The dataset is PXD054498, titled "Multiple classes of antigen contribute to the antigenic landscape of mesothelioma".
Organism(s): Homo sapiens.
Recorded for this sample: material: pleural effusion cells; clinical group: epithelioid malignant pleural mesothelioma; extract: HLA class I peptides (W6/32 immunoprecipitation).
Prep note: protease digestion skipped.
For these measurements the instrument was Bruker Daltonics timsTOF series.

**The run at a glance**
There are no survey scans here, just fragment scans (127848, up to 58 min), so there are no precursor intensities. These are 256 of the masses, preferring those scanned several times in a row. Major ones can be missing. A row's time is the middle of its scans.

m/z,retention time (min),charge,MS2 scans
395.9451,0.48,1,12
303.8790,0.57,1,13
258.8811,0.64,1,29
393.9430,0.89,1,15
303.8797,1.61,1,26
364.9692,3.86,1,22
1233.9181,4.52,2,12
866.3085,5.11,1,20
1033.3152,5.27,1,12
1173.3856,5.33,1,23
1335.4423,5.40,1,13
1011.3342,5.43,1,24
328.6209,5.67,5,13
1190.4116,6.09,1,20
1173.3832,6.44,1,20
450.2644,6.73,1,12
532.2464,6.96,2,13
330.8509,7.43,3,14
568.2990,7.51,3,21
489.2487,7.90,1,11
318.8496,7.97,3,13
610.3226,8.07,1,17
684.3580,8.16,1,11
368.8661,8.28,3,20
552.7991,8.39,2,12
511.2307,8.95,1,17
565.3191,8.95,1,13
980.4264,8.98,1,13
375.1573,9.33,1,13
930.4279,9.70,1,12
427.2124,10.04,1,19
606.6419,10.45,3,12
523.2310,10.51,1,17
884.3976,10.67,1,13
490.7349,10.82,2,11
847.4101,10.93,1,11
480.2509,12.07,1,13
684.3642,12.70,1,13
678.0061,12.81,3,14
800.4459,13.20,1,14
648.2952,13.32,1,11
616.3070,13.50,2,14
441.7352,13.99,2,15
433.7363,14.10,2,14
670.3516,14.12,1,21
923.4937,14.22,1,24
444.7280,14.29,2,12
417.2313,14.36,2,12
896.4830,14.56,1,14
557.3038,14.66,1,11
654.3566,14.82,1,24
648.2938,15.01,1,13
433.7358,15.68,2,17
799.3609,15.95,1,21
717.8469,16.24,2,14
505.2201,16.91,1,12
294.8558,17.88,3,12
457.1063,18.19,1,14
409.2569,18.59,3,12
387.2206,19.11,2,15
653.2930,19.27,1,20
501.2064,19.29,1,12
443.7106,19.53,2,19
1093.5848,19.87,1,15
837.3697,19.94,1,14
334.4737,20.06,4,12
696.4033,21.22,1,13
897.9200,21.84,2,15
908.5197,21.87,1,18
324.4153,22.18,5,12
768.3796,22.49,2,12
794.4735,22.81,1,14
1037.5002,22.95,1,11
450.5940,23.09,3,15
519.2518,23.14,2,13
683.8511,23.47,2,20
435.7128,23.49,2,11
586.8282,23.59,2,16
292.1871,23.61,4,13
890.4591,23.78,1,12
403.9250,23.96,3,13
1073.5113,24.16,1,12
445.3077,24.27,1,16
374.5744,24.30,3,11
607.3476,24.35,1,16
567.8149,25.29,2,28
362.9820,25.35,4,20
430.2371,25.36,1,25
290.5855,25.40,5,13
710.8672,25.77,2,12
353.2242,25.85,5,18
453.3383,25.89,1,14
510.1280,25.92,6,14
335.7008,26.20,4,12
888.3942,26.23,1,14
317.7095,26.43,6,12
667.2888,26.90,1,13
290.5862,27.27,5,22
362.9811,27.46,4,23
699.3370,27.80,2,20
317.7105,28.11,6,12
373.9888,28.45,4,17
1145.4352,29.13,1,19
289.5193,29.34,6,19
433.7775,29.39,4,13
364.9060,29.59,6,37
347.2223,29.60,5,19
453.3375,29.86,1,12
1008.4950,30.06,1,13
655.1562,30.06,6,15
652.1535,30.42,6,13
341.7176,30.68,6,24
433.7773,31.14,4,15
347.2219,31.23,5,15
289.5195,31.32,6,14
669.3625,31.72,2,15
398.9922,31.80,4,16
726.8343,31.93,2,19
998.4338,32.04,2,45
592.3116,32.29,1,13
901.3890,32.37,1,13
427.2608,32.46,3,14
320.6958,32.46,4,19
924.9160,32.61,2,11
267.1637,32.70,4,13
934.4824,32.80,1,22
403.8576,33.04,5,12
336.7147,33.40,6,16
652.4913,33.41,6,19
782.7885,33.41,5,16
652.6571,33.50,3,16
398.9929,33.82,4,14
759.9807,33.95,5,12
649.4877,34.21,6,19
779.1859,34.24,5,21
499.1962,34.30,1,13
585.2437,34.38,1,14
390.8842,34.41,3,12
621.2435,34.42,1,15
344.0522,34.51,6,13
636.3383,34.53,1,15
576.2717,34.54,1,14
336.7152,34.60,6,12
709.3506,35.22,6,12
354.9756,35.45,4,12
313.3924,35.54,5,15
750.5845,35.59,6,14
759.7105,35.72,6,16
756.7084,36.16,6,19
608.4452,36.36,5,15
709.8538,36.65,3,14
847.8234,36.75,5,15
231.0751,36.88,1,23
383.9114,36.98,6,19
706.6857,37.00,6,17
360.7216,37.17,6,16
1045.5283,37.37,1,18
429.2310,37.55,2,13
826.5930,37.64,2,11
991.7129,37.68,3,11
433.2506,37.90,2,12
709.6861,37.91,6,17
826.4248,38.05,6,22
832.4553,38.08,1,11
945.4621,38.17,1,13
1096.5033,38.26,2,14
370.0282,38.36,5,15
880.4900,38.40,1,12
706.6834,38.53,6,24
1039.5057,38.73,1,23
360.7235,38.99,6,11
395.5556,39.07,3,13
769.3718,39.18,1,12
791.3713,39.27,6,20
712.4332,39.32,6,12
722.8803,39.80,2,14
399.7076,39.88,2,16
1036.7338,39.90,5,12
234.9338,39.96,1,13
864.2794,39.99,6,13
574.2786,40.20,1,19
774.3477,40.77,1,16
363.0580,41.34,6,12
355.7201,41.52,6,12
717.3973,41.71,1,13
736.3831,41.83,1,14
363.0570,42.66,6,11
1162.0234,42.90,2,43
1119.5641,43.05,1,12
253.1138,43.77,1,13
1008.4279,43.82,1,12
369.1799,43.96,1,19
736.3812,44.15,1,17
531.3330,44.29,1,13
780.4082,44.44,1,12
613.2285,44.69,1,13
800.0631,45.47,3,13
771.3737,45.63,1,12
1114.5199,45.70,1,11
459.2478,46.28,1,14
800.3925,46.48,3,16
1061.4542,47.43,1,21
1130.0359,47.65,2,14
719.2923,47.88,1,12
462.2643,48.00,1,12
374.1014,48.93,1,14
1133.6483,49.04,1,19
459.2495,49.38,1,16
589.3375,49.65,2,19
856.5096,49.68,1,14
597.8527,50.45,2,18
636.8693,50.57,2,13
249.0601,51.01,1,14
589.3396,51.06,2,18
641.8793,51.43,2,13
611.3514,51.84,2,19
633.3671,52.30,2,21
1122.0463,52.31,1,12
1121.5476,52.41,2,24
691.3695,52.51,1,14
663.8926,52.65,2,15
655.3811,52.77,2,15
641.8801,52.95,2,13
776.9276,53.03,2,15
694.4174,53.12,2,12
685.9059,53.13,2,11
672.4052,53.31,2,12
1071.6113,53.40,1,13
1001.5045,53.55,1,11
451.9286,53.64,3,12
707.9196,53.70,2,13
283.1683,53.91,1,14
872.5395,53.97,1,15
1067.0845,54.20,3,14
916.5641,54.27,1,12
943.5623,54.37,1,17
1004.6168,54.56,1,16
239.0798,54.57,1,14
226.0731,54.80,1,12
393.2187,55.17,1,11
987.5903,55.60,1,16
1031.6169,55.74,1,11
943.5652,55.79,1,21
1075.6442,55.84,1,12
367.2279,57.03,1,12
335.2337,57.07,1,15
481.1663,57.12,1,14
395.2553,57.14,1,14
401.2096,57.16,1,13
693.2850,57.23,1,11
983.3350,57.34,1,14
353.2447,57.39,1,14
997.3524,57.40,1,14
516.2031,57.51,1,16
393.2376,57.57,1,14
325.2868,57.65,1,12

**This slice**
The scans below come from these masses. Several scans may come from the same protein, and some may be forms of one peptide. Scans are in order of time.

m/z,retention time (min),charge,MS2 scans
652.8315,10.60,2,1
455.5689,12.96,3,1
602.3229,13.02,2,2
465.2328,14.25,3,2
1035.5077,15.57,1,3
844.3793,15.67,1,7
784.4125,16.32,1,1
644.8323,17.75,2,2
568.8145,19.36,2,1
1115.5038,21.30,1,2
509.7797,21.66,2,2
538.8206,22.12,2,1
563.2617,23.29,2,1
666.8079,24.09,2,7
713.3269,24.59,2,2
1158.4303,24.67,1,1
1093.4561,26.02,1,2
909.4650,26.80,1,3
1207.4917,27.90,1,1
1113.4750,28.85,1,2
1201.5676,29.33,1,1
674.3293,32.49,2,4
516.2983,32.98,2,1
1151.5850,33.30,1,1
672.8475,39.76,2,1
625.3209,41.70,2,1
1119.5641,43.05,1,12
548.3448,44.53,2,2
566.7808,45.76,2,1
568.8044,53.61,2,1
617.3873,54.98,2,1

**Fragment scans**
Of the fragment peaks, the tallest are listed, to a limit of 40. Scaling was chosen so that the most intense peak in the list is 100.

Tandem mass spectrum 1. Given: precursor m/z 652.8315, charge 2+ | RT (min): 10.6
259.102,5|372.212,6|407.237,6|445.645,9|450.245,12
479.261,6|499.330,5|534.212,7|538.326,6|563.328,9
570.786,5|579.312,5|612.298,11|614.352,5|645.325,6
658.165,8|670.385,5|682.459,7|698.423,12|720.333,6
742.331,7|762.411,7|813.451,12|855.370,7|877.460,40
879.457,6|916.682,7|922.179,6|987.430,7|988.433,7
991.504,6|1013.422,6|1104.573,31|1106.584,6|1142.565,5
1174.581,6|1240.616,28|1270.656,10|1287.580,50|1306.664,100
Suggested sequence: AENIDAQLKRM[+15.9949]
How sure: almost certain
Ion assignments: {"1104.573": "y9", "813.451": "y7-CH4SO", "450.245": "y3", "698.423": "y6-CH4SO", "563.328": "y4", "742.331": "b7", "499.330": "y4-CH4SO"}

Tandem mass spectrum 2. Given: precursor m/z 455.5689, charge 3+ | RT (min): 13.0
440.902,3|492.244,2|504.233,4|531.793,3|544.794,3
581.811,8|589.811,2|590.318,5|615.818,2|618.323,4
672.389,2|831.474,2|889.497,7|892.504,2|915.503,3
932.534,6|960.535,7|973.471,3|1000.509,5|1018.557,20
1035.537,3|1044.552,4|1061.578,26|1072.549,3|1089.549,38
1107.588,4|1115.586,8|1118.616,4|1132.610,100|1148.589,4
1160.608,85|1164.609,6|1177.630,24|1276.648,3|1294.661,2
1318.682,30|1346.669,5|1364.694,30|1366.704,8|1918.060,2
Suggested sequence: AEFRTRKEAAW
How sure: highly likely
Ion assignments: {"1132.610": "a10", "1160.608": "b10", "1089.549": "b9", "1364.694": "parent", "1061.578": "a9", "1018.557": "b8", "889.497": "b7", "1164.609": "y9", "1000.509": "b8-H2O", "504.233": "b4", "1276.648": "y10-NH3", "1072.549": "b9-NH3"}

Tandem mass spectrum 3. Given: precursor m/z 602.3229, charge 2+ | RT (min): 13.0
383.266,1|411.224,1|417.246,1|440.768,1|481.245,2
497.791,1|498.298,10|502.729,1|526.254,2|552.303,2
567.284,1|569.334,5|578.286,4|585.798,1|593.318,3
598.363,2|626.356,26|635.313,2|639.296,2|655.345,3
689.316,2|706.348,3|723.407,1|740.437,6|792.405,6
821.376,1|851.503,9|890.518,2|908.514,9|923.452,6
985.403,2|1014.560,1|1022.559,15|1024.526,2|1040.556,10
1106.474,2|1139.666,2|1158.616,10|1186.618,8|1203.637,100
Suggested sequence: RIIDAGPKGNY
How sure: almost certain
Ion assignments: {"1203.637": "parent", "626.356": "b6", "1022.559": "b10", "498.298": "b4", "851.503": "b8", "908.514": "b9", "569.334": "b5", "578.286": "y5", "593.318": "parent-H2O^2", "706.348": "y7", "598.363": "a6", "481.245": "y4", "635.313": "y6", "689.316": "y7-NH3", "552.303": "b5-NH3", "890.518": "b9-H2O", "723.407": "b7", "383.266": "b3", "821.376": "y8", "417.246": "b8-H2O^2"}

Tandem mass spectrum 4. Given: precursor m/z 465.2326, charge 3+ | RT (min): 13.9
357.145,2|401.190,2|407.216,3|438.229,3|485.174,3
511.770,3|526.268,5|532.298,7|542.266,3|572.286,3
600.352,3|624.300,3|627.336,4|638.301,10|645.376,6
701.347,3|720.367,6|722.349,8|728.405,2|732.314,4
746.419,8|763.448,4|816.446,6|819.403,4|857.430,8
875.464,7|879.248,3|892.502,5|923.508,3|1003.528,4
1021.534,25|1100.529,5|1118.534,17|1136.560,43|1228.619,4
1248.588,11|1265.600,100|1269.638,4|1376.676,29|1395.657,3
Suggested sequence: KEDEETLARRF
How sure: almost certain
Ion assignments: {"1265.600": "y10", "1136.560": "y9", "1021.534": "y8", "746.419": "y6-NH3", "532.298": "y4-NH3", "875.464": "y7-NH3", "645.376": "y5-NH3", "1003.528": "y8-H2O", "1228.619": "b10", "763.448": "y6", "624.300": "y10-H2O^2"}

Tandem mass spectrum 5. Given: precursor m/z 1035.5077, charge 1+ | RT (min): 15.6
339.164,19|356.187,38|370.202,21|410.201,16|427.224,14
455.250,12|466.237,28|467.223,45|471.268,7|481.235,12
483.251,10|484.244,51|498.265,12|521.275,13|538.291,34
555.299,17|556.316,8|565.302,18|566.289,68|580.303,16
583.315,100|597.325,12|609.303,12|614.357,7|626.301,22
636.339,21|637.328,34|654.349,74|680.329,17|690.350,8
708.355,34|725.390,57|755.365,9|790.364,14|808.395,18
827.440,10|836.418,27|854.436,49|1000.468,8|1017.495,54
Suggested sequence: QVQQVAAEY
How sure: almost certain
Ion assignments: {"583.315": "b5", "654.349": "b6", "566.289": "b5-NH3", "725.390": "b7", "1017.495": "parent-H2O", "484.244": "b4", "854.436": "b8", "467.223": "b4-NH3", "356.187": "b3", "637.328": "b6-NH3", "708.355": "b7-NH3", "466.237": "b4-H2O", "836.418": "b8-H2O", "636.339": "b6-H2O", "370.202": "int. QVAA", "808.395": "y7", "565.302": "b5-H2O", "680.329": "y6", "427.224": "int. QQVA", "790.364": "y7-H2O"}

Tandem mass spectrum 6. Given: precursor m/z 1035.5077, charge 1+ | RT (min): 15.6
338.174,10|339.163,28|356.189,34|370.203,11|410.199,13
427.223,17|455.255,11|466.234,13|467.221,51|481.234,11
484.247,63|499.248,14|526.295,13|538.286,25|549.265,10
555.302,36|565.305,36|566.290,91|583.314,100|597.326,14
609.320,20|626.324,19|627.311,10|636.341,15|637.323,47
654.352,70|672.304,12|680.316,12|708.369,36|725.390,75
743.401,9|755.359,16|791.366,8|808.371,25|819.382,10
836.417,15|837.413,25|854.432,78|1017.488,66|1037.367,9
The same precursor as scan 5 and at about the same time. The peaks in common include scan 5's b3, b4, b5, b6, b7, b8 and y6.
Suggested sequence: QVQQVAAEY
How sure: almost certain
Ion assignments: {"583.314": "b5", "566.290": "b5-NH3", "854.432": "b8", "725.390": "b7", "654.352": "b6", "1017.488": "parent-H2O", "484.247": "b4", "467.221": "b4-NH3", "637.323": "b6-NH3", "565.305": "b5-H2O", "708.369": "b7-NH3", "356.189": "b3", "808.371": "y7", "837.413": "b8-NH3", "427.223": "int. QQVA", "636.341": "b6-H2O", "836.417": "b8-H2O", "466.234": "b4-H2O", "680.316": "y6", "370.203": "int. QVAA", "455.255": "int. VQQV"}

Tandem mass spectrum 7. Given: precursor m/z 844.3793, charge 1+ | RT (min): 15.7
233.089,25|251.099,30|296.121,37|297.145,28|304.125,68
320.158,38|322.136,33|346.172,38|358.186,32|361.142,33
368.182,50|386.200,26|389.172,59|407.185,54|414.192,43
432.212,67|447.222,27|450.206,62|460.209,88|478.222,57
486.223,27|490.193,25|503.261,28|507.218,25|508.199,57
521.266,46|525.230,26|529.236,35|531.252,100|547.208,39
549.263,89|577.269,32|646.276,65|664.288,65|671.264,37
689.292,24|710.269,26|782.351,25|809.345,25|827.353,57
Suggested sequence: GVYSAANY
How sure: almost certain
Ion assignments: {"531.252": "b6-H2O", "549.263": "b6", "460.209": "b5-H2O", "304.125": "int. YSA-H2O", "646.276": "b7-NH3", "389.172": "b4-H2O", "827.353": "parent-NH3", "508.199": "y5-NH3", "478.222": "b5", "407.185": "b4", "521.266": "a6", "320.158": "b3", "671.264": "y6-NH3", "296.121": "y2", "322.136": "int. YSA", "251.099": "int. YS", "525.230": "y5", "507.218": "y5-H2O", "233.089": "int. YS-H2O"}

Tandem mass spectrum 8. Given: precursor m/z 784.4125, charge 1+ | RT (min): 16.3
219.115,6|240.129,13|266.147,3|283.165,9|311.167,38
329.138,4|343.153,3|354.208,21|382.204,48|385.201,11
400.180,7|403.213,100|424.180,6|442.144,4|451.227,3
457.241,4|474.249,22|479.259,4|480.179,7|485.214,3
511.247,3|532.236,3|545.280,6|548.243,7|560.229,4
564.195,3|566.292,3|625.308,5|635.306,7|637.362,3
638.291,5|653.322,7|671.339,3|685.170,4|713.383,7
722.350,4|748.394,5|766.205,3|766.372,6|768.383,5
Suggested sequence: APAAAPSSL
How sure: almost certain
Ion assignments: {"403.213": "y4", "382.204": "b5", "311.167": "b4", "474.249": "y5", "354.208": "a5", "240.129": "b3", "385.201": "y4-H2O", "635.306": "b8-H2O", "713.383": "y8", "653.322": "b8", "545.280": "y6", "766.372": "parent-H2O", "479.259": "b6", "566.292": "b7", "343.153": "int. APSS"}

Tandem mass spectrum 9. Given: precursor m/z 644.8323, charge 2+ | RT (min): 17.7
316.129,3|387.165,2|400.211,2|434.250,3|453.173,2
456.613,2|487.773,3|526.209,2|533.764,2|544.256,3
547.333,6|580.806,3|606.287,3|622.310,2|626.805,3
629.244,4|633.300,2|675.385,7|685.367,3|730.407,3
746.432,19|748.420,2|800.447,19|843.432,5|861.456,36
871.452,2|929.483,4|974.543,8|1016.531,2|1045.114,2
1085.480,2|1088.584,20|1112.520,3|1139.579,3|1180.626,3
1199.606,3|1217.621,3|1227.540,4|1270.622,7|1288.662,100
Relative to scan 1, this peptide measures about 16.00 Da lighter. Shifted by that mass: scan 1's y3 to 434.250, y4 to 547.333, y9 to 1088.584.
Suggested sequence: AENIDAQLKRM
How sure: almost certain
Ion assignments: {"1288.662": "parent", "861.456": "y7", "1088.584": "y9", "746.432": "y6", "974.543": "y8", "675.385": "y5", "547.333": "y4", "843.432": "y7-H2O", "1199.606": "y10-H2O", "1217.621": "y10", "434.250": "y3", "487.773": "y8^2", "526.209": "b5-NH3"}

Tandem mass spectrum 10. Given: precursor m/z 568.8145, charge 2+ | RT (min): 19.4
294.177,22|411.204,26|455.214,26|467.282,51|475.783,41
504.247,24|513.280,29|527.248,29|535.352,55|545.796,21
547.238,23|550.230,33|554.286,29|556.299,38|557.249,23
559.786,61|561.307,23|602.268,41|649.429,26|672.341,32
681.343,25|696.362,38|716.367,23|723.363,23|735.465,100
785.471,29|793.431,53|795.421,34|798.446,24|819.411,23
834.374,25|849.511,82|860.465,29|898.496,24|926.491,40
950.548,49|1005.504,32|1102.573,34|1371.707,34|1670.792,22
Suggested sequence: GETNSLIKKF
How sure: almost certain
Ion assignments: {"735.465": "y6", "849.511": "y7", "535.352": "y4", "950.548": "y8", "475.783": "y8^2", "602.268": "b6", "294.177": "y2"}

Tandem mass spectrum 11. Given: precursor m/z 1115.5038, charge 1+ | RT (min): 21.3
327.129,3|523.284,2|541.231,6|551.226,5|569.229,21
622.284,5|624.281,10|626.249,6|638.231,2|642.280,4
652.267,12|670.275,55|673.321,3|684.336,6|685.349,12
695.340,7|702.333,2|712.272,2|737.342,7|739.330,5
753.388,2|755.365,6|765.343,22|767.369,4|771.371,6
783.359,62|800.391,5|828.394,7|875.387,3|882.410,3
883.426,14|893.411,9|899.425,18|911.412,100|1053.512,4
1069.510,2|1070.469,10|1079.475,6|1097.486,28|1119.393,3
Suggested sequence: SEAGSHTLQW
How sure: almost certain
Ion assignments: {"911.412": "b9", "783.359": "b8", "670.275": "b7", "1097.486": "parent-H2O", "765.343": "b8-H2O", "569.229": "b6", "899.425": "y8", "883.426": "a9", "652.267": "b7-H2O", "893.411": "b9-H2O", "828.394": "y7", "541.231": "a6", "684.336": "y5", "755.365": "a8", "771.371": "y6", "551.226": "b6-H2O", "642.280": "a7", "882.410": "y8-NH3"}

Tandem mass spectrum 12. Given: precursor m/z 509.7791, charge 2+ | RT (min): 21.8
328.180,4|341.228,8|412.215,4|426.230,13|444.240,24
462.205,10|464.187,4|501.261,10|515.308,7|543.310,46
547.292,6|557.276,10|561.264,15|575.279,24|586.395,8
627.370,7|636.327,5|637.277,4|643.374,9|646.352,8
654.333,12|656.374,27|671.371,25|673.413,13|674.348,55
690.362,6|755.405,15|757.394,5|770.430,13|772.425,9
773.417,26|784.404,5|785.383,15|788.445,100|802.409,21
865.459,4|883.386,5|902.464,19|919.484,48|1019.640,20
Suggested sequence: VMDSKIVQV
How sure: almost certain
Ion assignments: {"788.445": "y7", "674.348": "b6", "919.484": "y8", "773.417": "b7", "444.240": "int. DSKI", "902.464": "y8-NH3", "755.405": "b7-H2O", "561.264": "b5", "770.430": "y7-H2O", "673.413": "y6", "501.261": "parent-NH3^2", "462.205": "int. MDSK", "646.352": "a6", "328.180": "y3-NH3"}

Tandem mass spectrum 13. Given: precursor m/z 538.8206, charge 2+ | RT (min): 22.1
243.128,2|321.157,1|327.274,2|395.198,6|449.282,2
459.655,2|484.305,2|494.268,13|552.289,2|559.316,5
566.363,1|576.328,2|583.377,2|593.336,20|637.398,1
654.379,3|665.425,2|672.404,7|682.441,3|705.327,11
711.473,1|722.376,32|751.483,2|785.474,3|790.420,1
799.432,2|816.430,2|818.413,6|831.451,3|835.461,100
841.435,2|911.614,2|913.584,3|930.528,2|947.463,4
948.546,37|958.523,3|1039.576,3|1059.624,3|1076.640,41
Suggested sequence: KILEVVGRY
How sure: almost certain
Ion assignments: {"835.461": "y7", "1076.640": "parent", "948.546": "y8", "722.376": "y6", "593.336": "y5", "494.268": "y4", "395.198": "y3", "682.441": "b6", "930.528": "y8-H2O", "484.305": "b4", "243.128": "int. LE", "327.274": "a3", "583.377": "b5", "665.425": "b6-NH3", "321.157": "y2-NH3"}

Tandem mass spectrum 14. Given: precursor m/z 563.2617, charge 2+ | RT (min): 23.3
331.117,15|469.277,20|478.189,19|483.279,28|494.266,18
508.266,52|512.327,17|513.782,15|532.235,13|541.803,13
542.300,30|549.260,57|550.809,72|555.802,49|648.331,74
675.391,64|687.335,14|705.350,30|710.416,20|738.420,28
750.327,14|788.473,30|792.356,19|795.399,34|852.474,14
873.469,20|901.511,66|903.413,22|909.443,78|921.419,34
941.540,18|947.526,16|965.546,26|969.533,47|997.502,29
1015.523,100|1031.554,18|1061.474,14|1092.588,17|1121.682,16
Suggested sequence: SENFVKSEW
How sure: almost certain
Ion assignments: {"909.443": "y7", "648.331": "y5", "549.260": "y4", "795.399": "y6", "921.419": "b8", "705.350": "b6", "903.413": "b8-H2O", "478.189": "b4", "331.117": "b3", "687.335": "b6-H2O", "532.235": "y4-NH3"}

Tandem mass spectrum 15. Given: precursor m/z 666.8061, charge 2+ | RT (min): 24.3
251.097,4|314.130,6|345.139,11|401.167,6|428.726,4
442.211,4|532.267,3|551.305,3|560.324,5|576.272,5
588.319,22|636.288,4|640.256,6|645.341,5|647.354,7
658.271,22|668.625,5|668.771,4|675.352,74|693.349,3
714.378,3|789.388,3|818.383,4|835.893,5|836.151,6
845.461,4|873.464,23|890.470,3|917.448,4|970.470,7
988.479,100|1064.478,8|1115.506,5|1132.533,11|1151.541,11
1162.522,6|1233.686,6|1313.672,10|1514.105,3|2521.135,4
Suggested sequence: AVRNFSPTDYY
How sure: almost certain
Ion assignments: {"988.479": "b9", "675.352": "b6", "873.464": "b8", "588.319": "b5", "658.271": "y5", "345.139": "y2", "1151.541": "b10", "970.470": "b9-H2O", "647.354": "a6", "1162.522": "y9", "314.130": "int. PTD", "401.167": "int. SPTD", "640.256": "y5-H2O", "560.324": "a5", "576.272": "b10^2", "428.726": "b8-NH3^2", "845.461": "a8"}

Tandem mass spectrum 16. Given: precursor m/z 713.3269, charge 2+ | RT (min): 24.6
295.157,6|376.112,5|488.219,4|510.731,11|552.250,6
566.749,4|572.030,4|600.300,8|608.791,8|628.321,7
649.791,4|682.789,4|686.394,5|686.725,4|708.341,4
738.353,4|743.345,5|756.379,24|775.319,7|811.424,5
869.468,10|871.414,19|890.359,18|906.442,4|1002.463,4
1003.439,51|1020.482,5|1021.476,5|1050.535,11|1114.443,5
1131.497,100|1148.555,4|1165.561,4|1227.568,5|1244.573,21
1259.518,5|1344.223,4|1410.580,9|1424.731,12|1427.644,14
Suggested sequence: MEDPKSSDIQLY
How sure: almost certain
Ion assignments: {"1131.497": "b10", "1003.439": "b9", "1244.573": "b11", "890.359": "b8", "1050.535": "y9", "628.321": "int. PKSSDI", "775.319": "b7", "295.157": "y2", "376.112": "b3", "1227.568": "b11-NH3", "1114.443": "b10-NH3", "1165.561": "y10", "1148.555": "y10-NH3", "738.353": "y6"}

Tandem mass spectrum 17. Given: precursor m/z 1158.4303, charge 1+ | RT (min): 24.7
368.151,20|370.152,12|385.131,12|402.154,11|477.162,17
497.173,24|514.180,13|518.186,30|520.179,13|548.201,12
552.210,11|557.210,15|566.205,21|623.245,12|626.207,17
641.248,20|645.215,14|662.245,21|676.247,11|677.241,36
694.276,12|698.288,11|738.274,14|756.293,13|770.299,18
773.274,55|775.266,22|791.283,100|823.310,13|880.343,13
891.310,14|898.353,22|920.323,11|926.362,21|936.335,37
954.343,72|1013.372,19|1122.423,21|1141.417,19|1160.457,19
Suggested sequence: MEQEGSEYW
How sure: almost certain
Ion assignments: {"791.283": "b7", "954.343": "b8", "773.274": "b7-H2O", "936.335": "b8-H2O", "518.186": "b4", "898.353": "y7", "926.362": "a8", "662.245": "b6", "566.205": "y4-H2O", "641.248": "y5", "368.151": "y2", "1141.417": "parent-NH3", "770.299": "y6", "557.210": "b5-H2O", "645.215": "b6-NH3", "880.343": "y7-H2O", "623.245": "y5-H2O", "402.154": "int. QEGS"}

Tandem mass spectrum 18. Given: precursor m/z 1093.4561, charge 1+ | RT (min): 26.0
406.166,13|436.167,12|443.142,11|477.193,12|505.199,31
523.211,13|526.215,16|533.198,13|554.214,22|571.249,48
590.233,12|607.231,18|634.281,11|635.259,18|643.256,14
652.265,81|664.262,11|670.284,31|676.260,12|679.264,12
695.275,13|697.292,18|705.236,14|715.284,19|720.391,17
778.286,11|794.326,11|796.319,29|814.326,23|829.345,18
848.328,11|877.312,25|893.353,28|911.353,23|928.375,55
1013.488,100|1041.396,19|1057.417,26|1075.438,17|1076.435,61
Suggested sequence: YTNGSFGSNF
How sure: almost certain
Ion assignments: {"652.265": "b6-H2O", "1076.435": "parent-NH3", "928.375": "b9", "571.249": "y5", "505.199": "b5-H2O", "670.284": "b6", "796.319": "b8-H2O", "814.326": "b8", "911.353": "b9-NH3", "554.214": "y5-NH3", "715.284": "y7", "829.345": "y8", "697.292": "y7-H2O", "1075.438": "parent-H2O", "406.166": "y4-H2O", "523.211": "b5", "436.167": "b4"}

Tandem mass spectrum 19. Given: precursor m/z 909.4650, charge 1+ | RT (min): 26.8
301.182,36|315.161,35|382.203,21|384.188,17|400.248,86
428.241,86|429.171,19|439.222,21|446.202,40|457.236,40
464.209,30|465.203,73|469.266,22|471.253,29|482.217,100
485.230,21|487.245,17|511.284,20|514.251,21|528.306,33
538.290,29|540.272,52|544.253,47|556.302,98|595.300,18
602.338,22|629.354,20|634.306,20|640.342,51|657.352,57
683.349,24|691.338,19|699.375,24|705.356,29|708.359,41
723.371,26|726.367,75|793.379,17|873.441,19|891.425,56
Suggested sequence: VSAGIQTSF
How sure: almost certain
Ion assignments: {"482.217": "y4", "556.302": "b6", "428.241": "b5", "400.248": "a5", "726.367": "b8-H2O", "657.352": "b7", "315.161": "b4", "528.306": "a6", "464.209": "y4-H2O", "705.356": "y7-H2O", "538.290": "b6-H2O", "629.354": "a7", "634.306": "y6-H2O", "595.300": "y5"}

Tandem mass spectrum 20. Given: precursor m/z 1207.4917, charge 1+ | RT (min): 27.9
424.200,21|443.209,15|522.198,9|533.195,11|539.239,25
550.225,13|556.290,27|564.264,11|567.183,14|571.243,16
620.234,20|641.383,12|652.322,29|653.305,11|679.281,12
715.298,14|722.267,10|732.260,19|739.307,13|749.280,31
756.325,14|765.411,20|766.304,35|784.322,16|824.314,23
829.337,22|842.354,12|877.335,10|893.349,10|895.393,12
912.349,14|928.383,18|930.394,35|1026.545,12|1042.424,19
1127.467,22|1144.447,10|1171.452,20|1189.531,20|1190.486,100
Relative to scan 18, this peptide measures about 114.04 Da heavier. The peaks in common include scan 18's y5, y7 and y8. Moved by the same mass: that scan's b6 to 784.322 (b7 here), b8 to 928.383 (b9 here), b9 to 1042.424 (b10 here).
Suggested sequence: NYTNGSFGSNF
How sure: almost certain
Ion assignments: {"1190.486": "parent-NH3", "930.394": "y9", "766.304": "b7-H2O", "824.314": "b8-NH3", "829.337": "y8", "620.234": "b6-NH3", "1042.424": "b10", "928.383": "b9", "571.243": "y5", "784.322": "b7", "756.325": "a7", "715.298": "y7", "550.225": "b5", "533.195": "b5-NH3"}
Probable second peptide in the scan: EEALILDNKY, 1+, precursor 1207.61. Ions: b4 443.209, y4 539.239, b5 556.290, y5 652.322, y6 765.411, b9 1026.545

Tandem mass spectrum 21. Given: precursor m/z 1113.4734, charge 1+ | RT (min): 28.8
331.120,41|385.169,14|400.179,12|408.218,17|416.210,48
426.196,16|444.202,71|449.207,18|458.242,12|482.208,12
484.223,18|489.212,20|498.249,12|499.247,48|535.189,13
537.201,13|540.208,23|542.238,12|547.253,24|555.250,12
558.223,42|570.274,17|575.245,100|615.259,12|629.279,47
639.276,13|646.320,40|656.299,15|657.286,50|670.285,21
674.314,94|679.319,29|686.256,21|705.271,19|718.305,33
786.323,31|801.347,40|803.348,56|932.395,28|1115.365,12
Suggested sequence: SENLMVEEY
How sure: almost certain
Ion assignments: {"575.245": "b5", "674.314": "b6", "444.202": "b4", "803.348": "b7", "657.286": "b6-NH3", "416.210": "a4", "558.223": "b5-NH3", "331.120": "b3", "646.320": "a6", "786.323": "b7-NH3", "932.395": "b8", "547.253": "a5", "670.285": "y5", "426.196": "b4-H2O", "656.299": "b6-H2O", "458.242": "int. NLMV"}

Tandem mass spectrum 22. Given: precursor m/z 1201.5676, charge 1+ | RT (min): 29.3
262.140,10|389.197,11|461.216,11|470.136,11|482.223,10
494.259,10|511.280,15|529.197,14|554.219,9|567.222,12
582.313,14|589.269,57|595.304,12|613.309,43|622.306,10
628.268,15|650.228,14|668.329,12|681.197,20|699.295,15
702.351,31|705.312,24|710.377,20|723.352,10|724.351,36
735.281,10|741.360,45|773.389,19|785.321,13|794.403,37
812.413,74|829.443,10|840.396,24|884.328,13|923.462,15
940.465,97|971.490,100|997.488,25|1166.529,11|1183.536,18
Suggested sequence: TEPTAIQAQGW
How sure: almost certain
Ion assignments: {"971.490": "y9", "940.465": "b9", "812.413": "b8", "589.269": "y5", "613.309": "b6", "794.403": "b8-H2O", "724.351": "b7-NH3", "702.351": "y6", "997.488": "b10", "773.389": "y7", "511.280": "int. PTAIQ", "582.313": "int. PTAIQA", "595.304": "b6-H2O", "461.216": "y4", "723.352": "b7-H2O", "482.223": "b5-H2O"}

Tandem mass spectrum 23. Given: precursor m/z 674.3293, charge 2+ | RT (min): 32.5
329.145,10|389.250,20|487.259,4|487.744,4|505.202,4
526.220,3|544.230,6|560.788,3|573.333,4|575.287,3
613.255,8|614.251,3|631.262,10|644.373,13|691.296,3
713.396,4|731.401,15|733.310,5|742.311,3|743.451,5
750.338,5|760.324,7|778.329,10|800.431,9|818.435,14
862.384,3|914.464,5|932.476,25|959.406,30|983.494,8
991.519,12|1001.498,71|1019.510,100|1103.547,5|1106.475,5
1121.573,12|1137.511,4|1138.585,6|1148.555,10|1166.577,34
Suggested sequence: KLFPSASSNSFY
How sure: almost certain
Ion assignments: {"1019.510": "b10", "1001.498": "b10-H2O", "1166.577": "b11", "959.406": "y9", "932.476": "b9", "389.250": "b3", "731.401": "b7", "818.435": "b8", "644.373": "b6", "991.519": "a10", "329.145": "y2", "1148.555": "b11-H2O", "800.431": "b8-H2O", "1138.585": "a11", "544.230": "int. PSASSN", "914.464": "b9-H2O", "1106.475": "y10", "573.333": "b5", "713.396": "b7-H2O", "575.287": "b11-NH3^2"}

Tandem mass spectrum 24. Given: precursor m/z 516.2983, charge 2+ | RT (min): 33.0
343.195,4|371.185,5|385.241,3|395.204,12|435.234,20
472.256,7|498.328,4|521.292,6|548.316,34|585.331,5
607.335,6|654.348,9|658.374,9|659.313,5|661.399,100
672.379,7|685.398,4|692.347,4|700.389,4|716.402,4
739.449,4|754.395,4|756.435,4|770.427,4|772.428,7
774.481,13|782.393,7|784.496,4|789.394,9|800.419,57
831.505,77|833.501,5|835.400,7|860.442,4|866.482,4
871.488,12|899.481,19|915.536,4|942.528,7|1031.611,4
Suggested sequence: AEGILLPRY
How sure: almost certain
Ion assignments: {"661.399": "y5", "831.505": "y7", "548.316": "y4", "435.234": "y3", "774.481": "y6", "942.528": "y8-H2O", "371.185": "b4", "343.195": "a4"}

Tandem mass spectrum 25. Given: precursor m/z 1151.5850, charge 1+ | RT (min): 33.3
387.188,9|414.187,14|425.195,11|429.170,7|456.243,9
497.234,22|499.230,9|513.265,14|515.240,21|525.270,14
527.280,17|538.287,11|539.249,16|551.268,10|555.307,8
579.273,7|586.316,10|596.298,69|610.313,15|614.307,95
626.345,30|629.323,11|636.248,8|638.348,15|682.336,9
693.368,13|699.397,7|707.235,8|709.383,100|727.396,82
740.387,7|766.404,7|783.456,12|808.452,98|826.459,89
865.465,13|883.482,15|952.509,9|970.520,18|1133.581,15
Suggested sequence: TVADQVLVGSY
How sure: almost certain
Ion assignments: {"709.383": "b7-H2O", "808.452": "b8-H2O", "614.307": "b6", "826.459": "b8", "727.396": "b7", "596.298": "b6-H2O", "497.234": "b5-H2O", "515.240": "b5", "970.520": "b10", "883.482": "b9", "1133.581": "parent-H2O", "865.465": "b9-H2O", "538.287": "y5", "425.195": "y4", "586.316": "a6", "952.509": "b10-H2O", "387.188": "b4", "456.243": "int. DQVL", "699.397": "a7"}

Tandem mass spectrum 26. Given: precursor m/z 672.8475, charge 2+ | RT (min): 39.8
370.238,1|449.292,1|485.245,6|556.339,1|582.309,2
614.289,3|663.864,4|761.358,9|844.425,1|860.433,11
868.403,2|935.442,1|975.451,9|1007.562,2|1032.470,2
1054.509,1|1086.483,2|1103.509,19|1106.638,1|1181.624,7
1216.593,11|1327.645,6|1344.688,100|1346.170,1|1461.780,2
Suggested sequence: KLQDVFEFRY
How sure: almost certain
Ion assignments: {"1344.688": "parent", "1103.509": "y8", "1216.593": "y9", "975.451": "y7", "761.358": "y5", "485.245": "y3", "614.289": "y4", "582.309": "b9^2", "1086.483": "y8-NH3", "370.238": "b3"}

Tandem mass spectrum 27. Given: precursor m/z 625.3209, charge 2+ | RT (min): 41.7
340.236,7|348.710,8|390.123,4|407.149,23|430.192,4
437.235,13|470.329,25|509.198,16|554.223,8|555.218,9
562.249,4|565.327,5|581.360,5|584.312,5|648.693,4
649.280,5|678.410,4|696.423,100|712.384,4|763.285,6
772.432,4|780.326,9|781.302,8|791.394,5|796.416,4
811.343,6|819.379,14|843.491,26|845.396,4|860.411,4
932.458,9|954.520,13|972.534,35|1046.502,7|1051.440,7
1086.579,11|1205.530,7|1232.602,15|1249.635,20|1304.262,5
Suggested sequence: YNEFPEPIKL
How sure: almost certain
Ion assignments: {"696.423": "y6", "972.534": "y8", "843.491": "y7", "470.329": "y4", "407.149": "b3", "1249.635": "parent", "437.235": "int. PEPI", "954.520": "y8-H2O", "1086.579": "y9", "780.326": "b6", "348.710": "y6^2", "554.223": "b4", "763.285": "b6-NH3", "581.360": "y5-H2O", "565.327": "int. PEPIK", "678.410": "y6-H2O", "390.123": "b3-NH3"}
Probable second peptide in the scan: KEFEDGIINW, 2+, precursor 625.80. Ions: b5 649.280, b7 819.379, b8 932.458, b9 1046.502

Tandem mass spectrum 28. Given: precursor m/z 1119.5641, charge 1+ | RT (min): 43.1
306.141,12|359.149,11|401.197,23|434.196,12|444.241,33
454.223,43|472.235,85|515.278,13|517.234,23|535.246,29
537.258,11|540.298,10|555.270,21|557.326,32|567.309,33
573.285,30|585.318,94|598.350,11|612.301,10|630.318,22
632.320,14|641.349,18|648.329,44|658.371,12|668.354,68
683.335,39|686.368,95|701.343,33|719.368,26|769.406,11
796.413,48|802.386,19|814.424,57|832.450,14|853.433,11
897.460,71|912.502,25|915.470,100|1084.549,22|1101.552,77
Suggested sequence: SEALALTQTW
How sure: almost certain
Ion assignments: {"915.470": "b9", "686.368": "b7", "585.318": "b6", "472.235": "b5", "1101.552": "parent-H2O", "897.460": "b9-H2O", "668.354": "b7-H2O", "814.424": "b8", "796.413": "b8-H2O", "648.329": "y5", "454.223": "b5-H2O", "567.309": "b6-H2O", "444.241": "a5", "557.326": "a6", "535.246": "y4", "719.368": "y6", "401.197": "b4", "517.234": "y4-H2O", "630.318": "y5-H2O", "832.450": "y7", "434.196": "y3", "306.141": "y2", "658.371": "a7"}

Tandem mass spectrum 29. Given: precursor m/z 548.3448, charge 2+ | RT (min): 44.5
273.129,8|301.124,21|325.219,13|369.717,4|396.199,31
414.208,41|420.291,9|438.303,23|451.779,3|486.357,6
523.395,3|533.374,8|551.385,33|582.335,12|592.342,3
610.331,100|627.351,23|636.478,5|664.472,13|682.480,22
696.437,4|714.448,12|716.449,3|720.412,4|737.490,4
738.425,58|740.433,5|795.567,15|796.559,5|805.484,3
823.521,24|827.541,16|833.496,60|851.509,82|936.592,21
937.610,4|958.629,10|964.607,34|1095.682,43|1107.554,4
Suggested sequence: HYLPVKIIL
How sure: almost certain
Ion assignments: {"610.331": "b5", "851.509": "b7", "833.496": "b7-H2O", "738.425": "b6", "1095.682": "parent", "414.208": "b3", "551.385": "int. PVKII", "396.199": "b3-H2O", "823.521": "a7", "438.303": "int. LPVK", "682.480": "y6", "301.124": "b2", "795.567": "y7", "325.219": "int. PVK", "582.335": "a5", "958.629": "y8", "273.129": "a2", "486.357": "y4", "796.559": "y7+i", "369.717": "b6^2", "720.412": "b6-H2O"}

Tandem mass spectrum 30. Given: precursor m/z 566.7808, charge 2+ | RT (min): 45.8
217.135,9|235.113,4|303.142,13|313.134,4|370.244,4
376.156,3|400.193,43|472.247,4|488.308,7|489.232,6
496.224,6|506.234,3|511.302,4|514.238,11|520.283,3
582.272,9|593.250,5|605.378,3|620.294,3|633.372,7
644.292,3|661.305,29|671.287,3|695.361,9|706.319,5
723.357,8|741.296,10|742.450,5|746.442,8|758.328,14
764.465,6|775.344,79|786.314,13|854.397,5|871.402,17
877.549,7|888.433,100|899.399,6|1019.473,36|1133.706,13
Suggested sequence: IMINFNPHF
How sure: almost certain
Ion assignments: {"888.433": "y7", "775.344": "y6", "400.193": "y3", "1019.473": "y8", "661.305": "y5", "871.402": "y7-NH3", "758.328": "y6-NH3", "303.142": "y2", "514.238": "y4", "217.135": "a2", "496.224": "y4-H2O", "472.247": "b4", "235.113": "int. PH", "506.234": "int. MINF", "376.156": "int. NFN"}

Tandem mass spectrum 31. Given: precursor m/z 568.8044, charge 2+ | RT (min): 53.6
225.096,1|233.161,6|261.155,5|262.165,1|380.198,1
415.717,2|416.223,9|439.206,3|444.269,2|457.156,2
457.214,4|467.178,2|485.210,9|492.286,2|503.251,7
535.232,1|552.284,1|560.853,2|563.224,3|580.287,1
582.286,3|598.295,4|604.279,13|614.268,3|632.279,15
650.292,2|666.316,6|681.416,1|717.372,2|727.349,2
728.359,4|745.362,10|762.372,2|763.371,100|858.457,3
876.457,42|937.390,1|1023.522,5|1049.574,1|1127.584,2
Suggested sequence: LFLPYSHFL
How sure: almost certain
Ion assignments: {"763.371": "y6", "876.457": "y7", "632.279": "int. PYSHF", "745.362": "y6-H2O", "485.210": "int. PYSH", "416.223": "y3", "503.251": "y4", "233.161": "a2", "666.316": "y5", "261.155": "b2", "1023.522": "y8", "858.457": "b7", "225.096": "int. SH", "535.232": "int. YSHF"}

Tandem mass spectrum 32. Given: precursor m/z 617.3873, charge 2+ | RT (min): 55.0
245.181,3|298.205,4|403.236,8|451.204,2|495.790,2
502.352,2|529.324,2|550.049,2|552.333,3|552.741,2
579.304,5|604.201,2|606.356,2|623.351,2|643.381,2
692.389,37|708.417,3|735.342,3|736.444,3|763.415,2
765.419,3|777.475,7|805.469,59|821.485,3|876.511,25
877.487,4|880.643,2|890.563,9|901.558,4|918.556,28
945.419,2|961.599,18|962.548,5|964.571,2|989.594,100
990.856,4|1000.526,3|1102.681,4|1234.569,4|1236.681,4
Suggested sequence: PRPPMLLALLL
How sure: highly likely
Ion assignments: {"989.594": "b9", "805.469": "b7", "692.389": "b6", "876.511": "b8", "961.599": "a9", "403.236": "b7^2", "777.475": "a7", "579.304": "b5", "1102.681": "b10", "245.181": "y2", "623.351": "int. PPMLLA"}

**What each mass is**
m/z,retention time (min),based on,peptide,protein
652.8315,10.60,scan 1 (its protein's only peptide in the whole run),AENIDAQLKRM[+15.9949],NUP62 (rests on one peptide)
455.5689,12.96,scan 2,AEFRTRKEAAW,KPNA1 (or a close relative)
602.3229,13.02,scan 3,RIIDAGPKGNY,NSD3 (or a close relative)
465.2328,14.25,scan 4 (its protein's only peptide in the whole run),KEDEETLARRF,CWF19L1 (rests on one peptide)
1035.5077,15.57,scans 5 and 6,QVQQVAAEY,DDX5
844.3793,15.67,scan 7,GVYSAANY,DDX5
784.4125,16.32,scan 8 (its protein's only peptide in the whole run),APAAAPSSL,SMIM10L1 (rests on one peptide)
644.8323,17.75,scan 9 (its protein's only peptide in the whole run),AENIDAQLKRM,NUP62 (rests on one peptide)
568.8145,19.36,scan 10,GETNSLIKKF,TLR2
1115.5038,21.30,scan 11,SEAGSHTLQW,HLA-E
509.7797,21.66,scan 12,VMDSKIVQV,KPNA1 (or a close relative)
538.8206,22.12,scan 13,KILEVVGRY,MLH1
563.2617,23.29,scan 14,SENFVKSEW,TLR2
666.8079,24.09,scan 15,AVRNFSPTDYY,NSD3
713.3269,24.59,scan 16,MEDPKSSDIQLY,PPIP5K2
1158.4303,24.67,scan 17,MEQEGSEYW,HLA-E
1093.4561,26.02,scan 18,YTNGSFGSNF,DDX5
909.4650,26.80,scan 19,VSAGIQTSF,DDX5
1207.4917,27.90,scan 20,NYTNGSFGSNF,DDX5
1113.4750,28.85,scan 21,SENLMVEEY,TLR2
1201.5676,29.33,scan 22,TEPTAIQAQGW,DDX5
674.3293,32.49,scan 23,KLFPSASSNSFY,C3AR1
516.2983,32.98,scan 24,AEGILLPRY,PPIP5K2
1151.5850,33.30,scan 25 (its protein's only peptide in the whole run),TVADQVLVGSY,EIF6 (rests on one peptide)
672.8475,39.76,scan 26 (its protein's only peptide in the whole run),KLQDVFEFRY,BRD2 (rests on one peptide)
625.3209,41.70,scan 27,YNEFPEPIKL,RAB7A
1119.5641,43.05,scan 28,SEALALTQTW,HLA-E
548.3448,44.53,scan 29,HYLPVKIIL,HEXB
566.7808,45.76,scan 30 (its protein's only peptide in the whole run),IMINFNPHF,NRP1 (rests on one peptide)
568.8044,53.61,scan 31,LFLPYSHFL,GGCX
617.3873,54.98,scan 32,PRPPMLLALLL,-

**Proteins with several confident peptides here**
- Scans 2 and 12: 2 peptides of Importin subunit alpha-5 (KPNA1, P52294). These scans cover residues 392-402 and 434-442 of its 538 residues. Each could also come from a close relative.
- Scans 3 and 15: 2 peptides of Histone-lysine N-methyltransferase NSD3 (NSD3, Q9BZ95). These scans cover residues 102-112 and 1208-1218 of its 1437 residues. 1 of the peptides could also come from a close relative.
- Scans 5, 6, 7, 18, 19, 20 and 22: 6 peptides of Probable ATP-dependent RNA helicase DDX5 (DDX5, P17844). These scans cover residues 115-125, 182-190 and 533-558 of its 614 residues.
- Scans 10, 14 and 21: 3 peptides of Toll-like receptor 2 (TLR2, O60603). These scans cover residues 245-254, 368-376 and 704-712 of its 784 residues.
- Scans 11, 17 and 28: 3 peptides of HLA class I histocompatibility antigen, alpha chain E (HLA-E, P13747). These scans cover residues 11-20, 73-81 and 109-118 of its 358 residues.
- Scans 16 and 24: 2 peptides of Inositol hexakisphosphate and diphosphoinositol-pentakisphosphate kinase 2 (PPIP5K2, O43314). These scans cover residues 143-151 and 681-692 of its 1243 residues.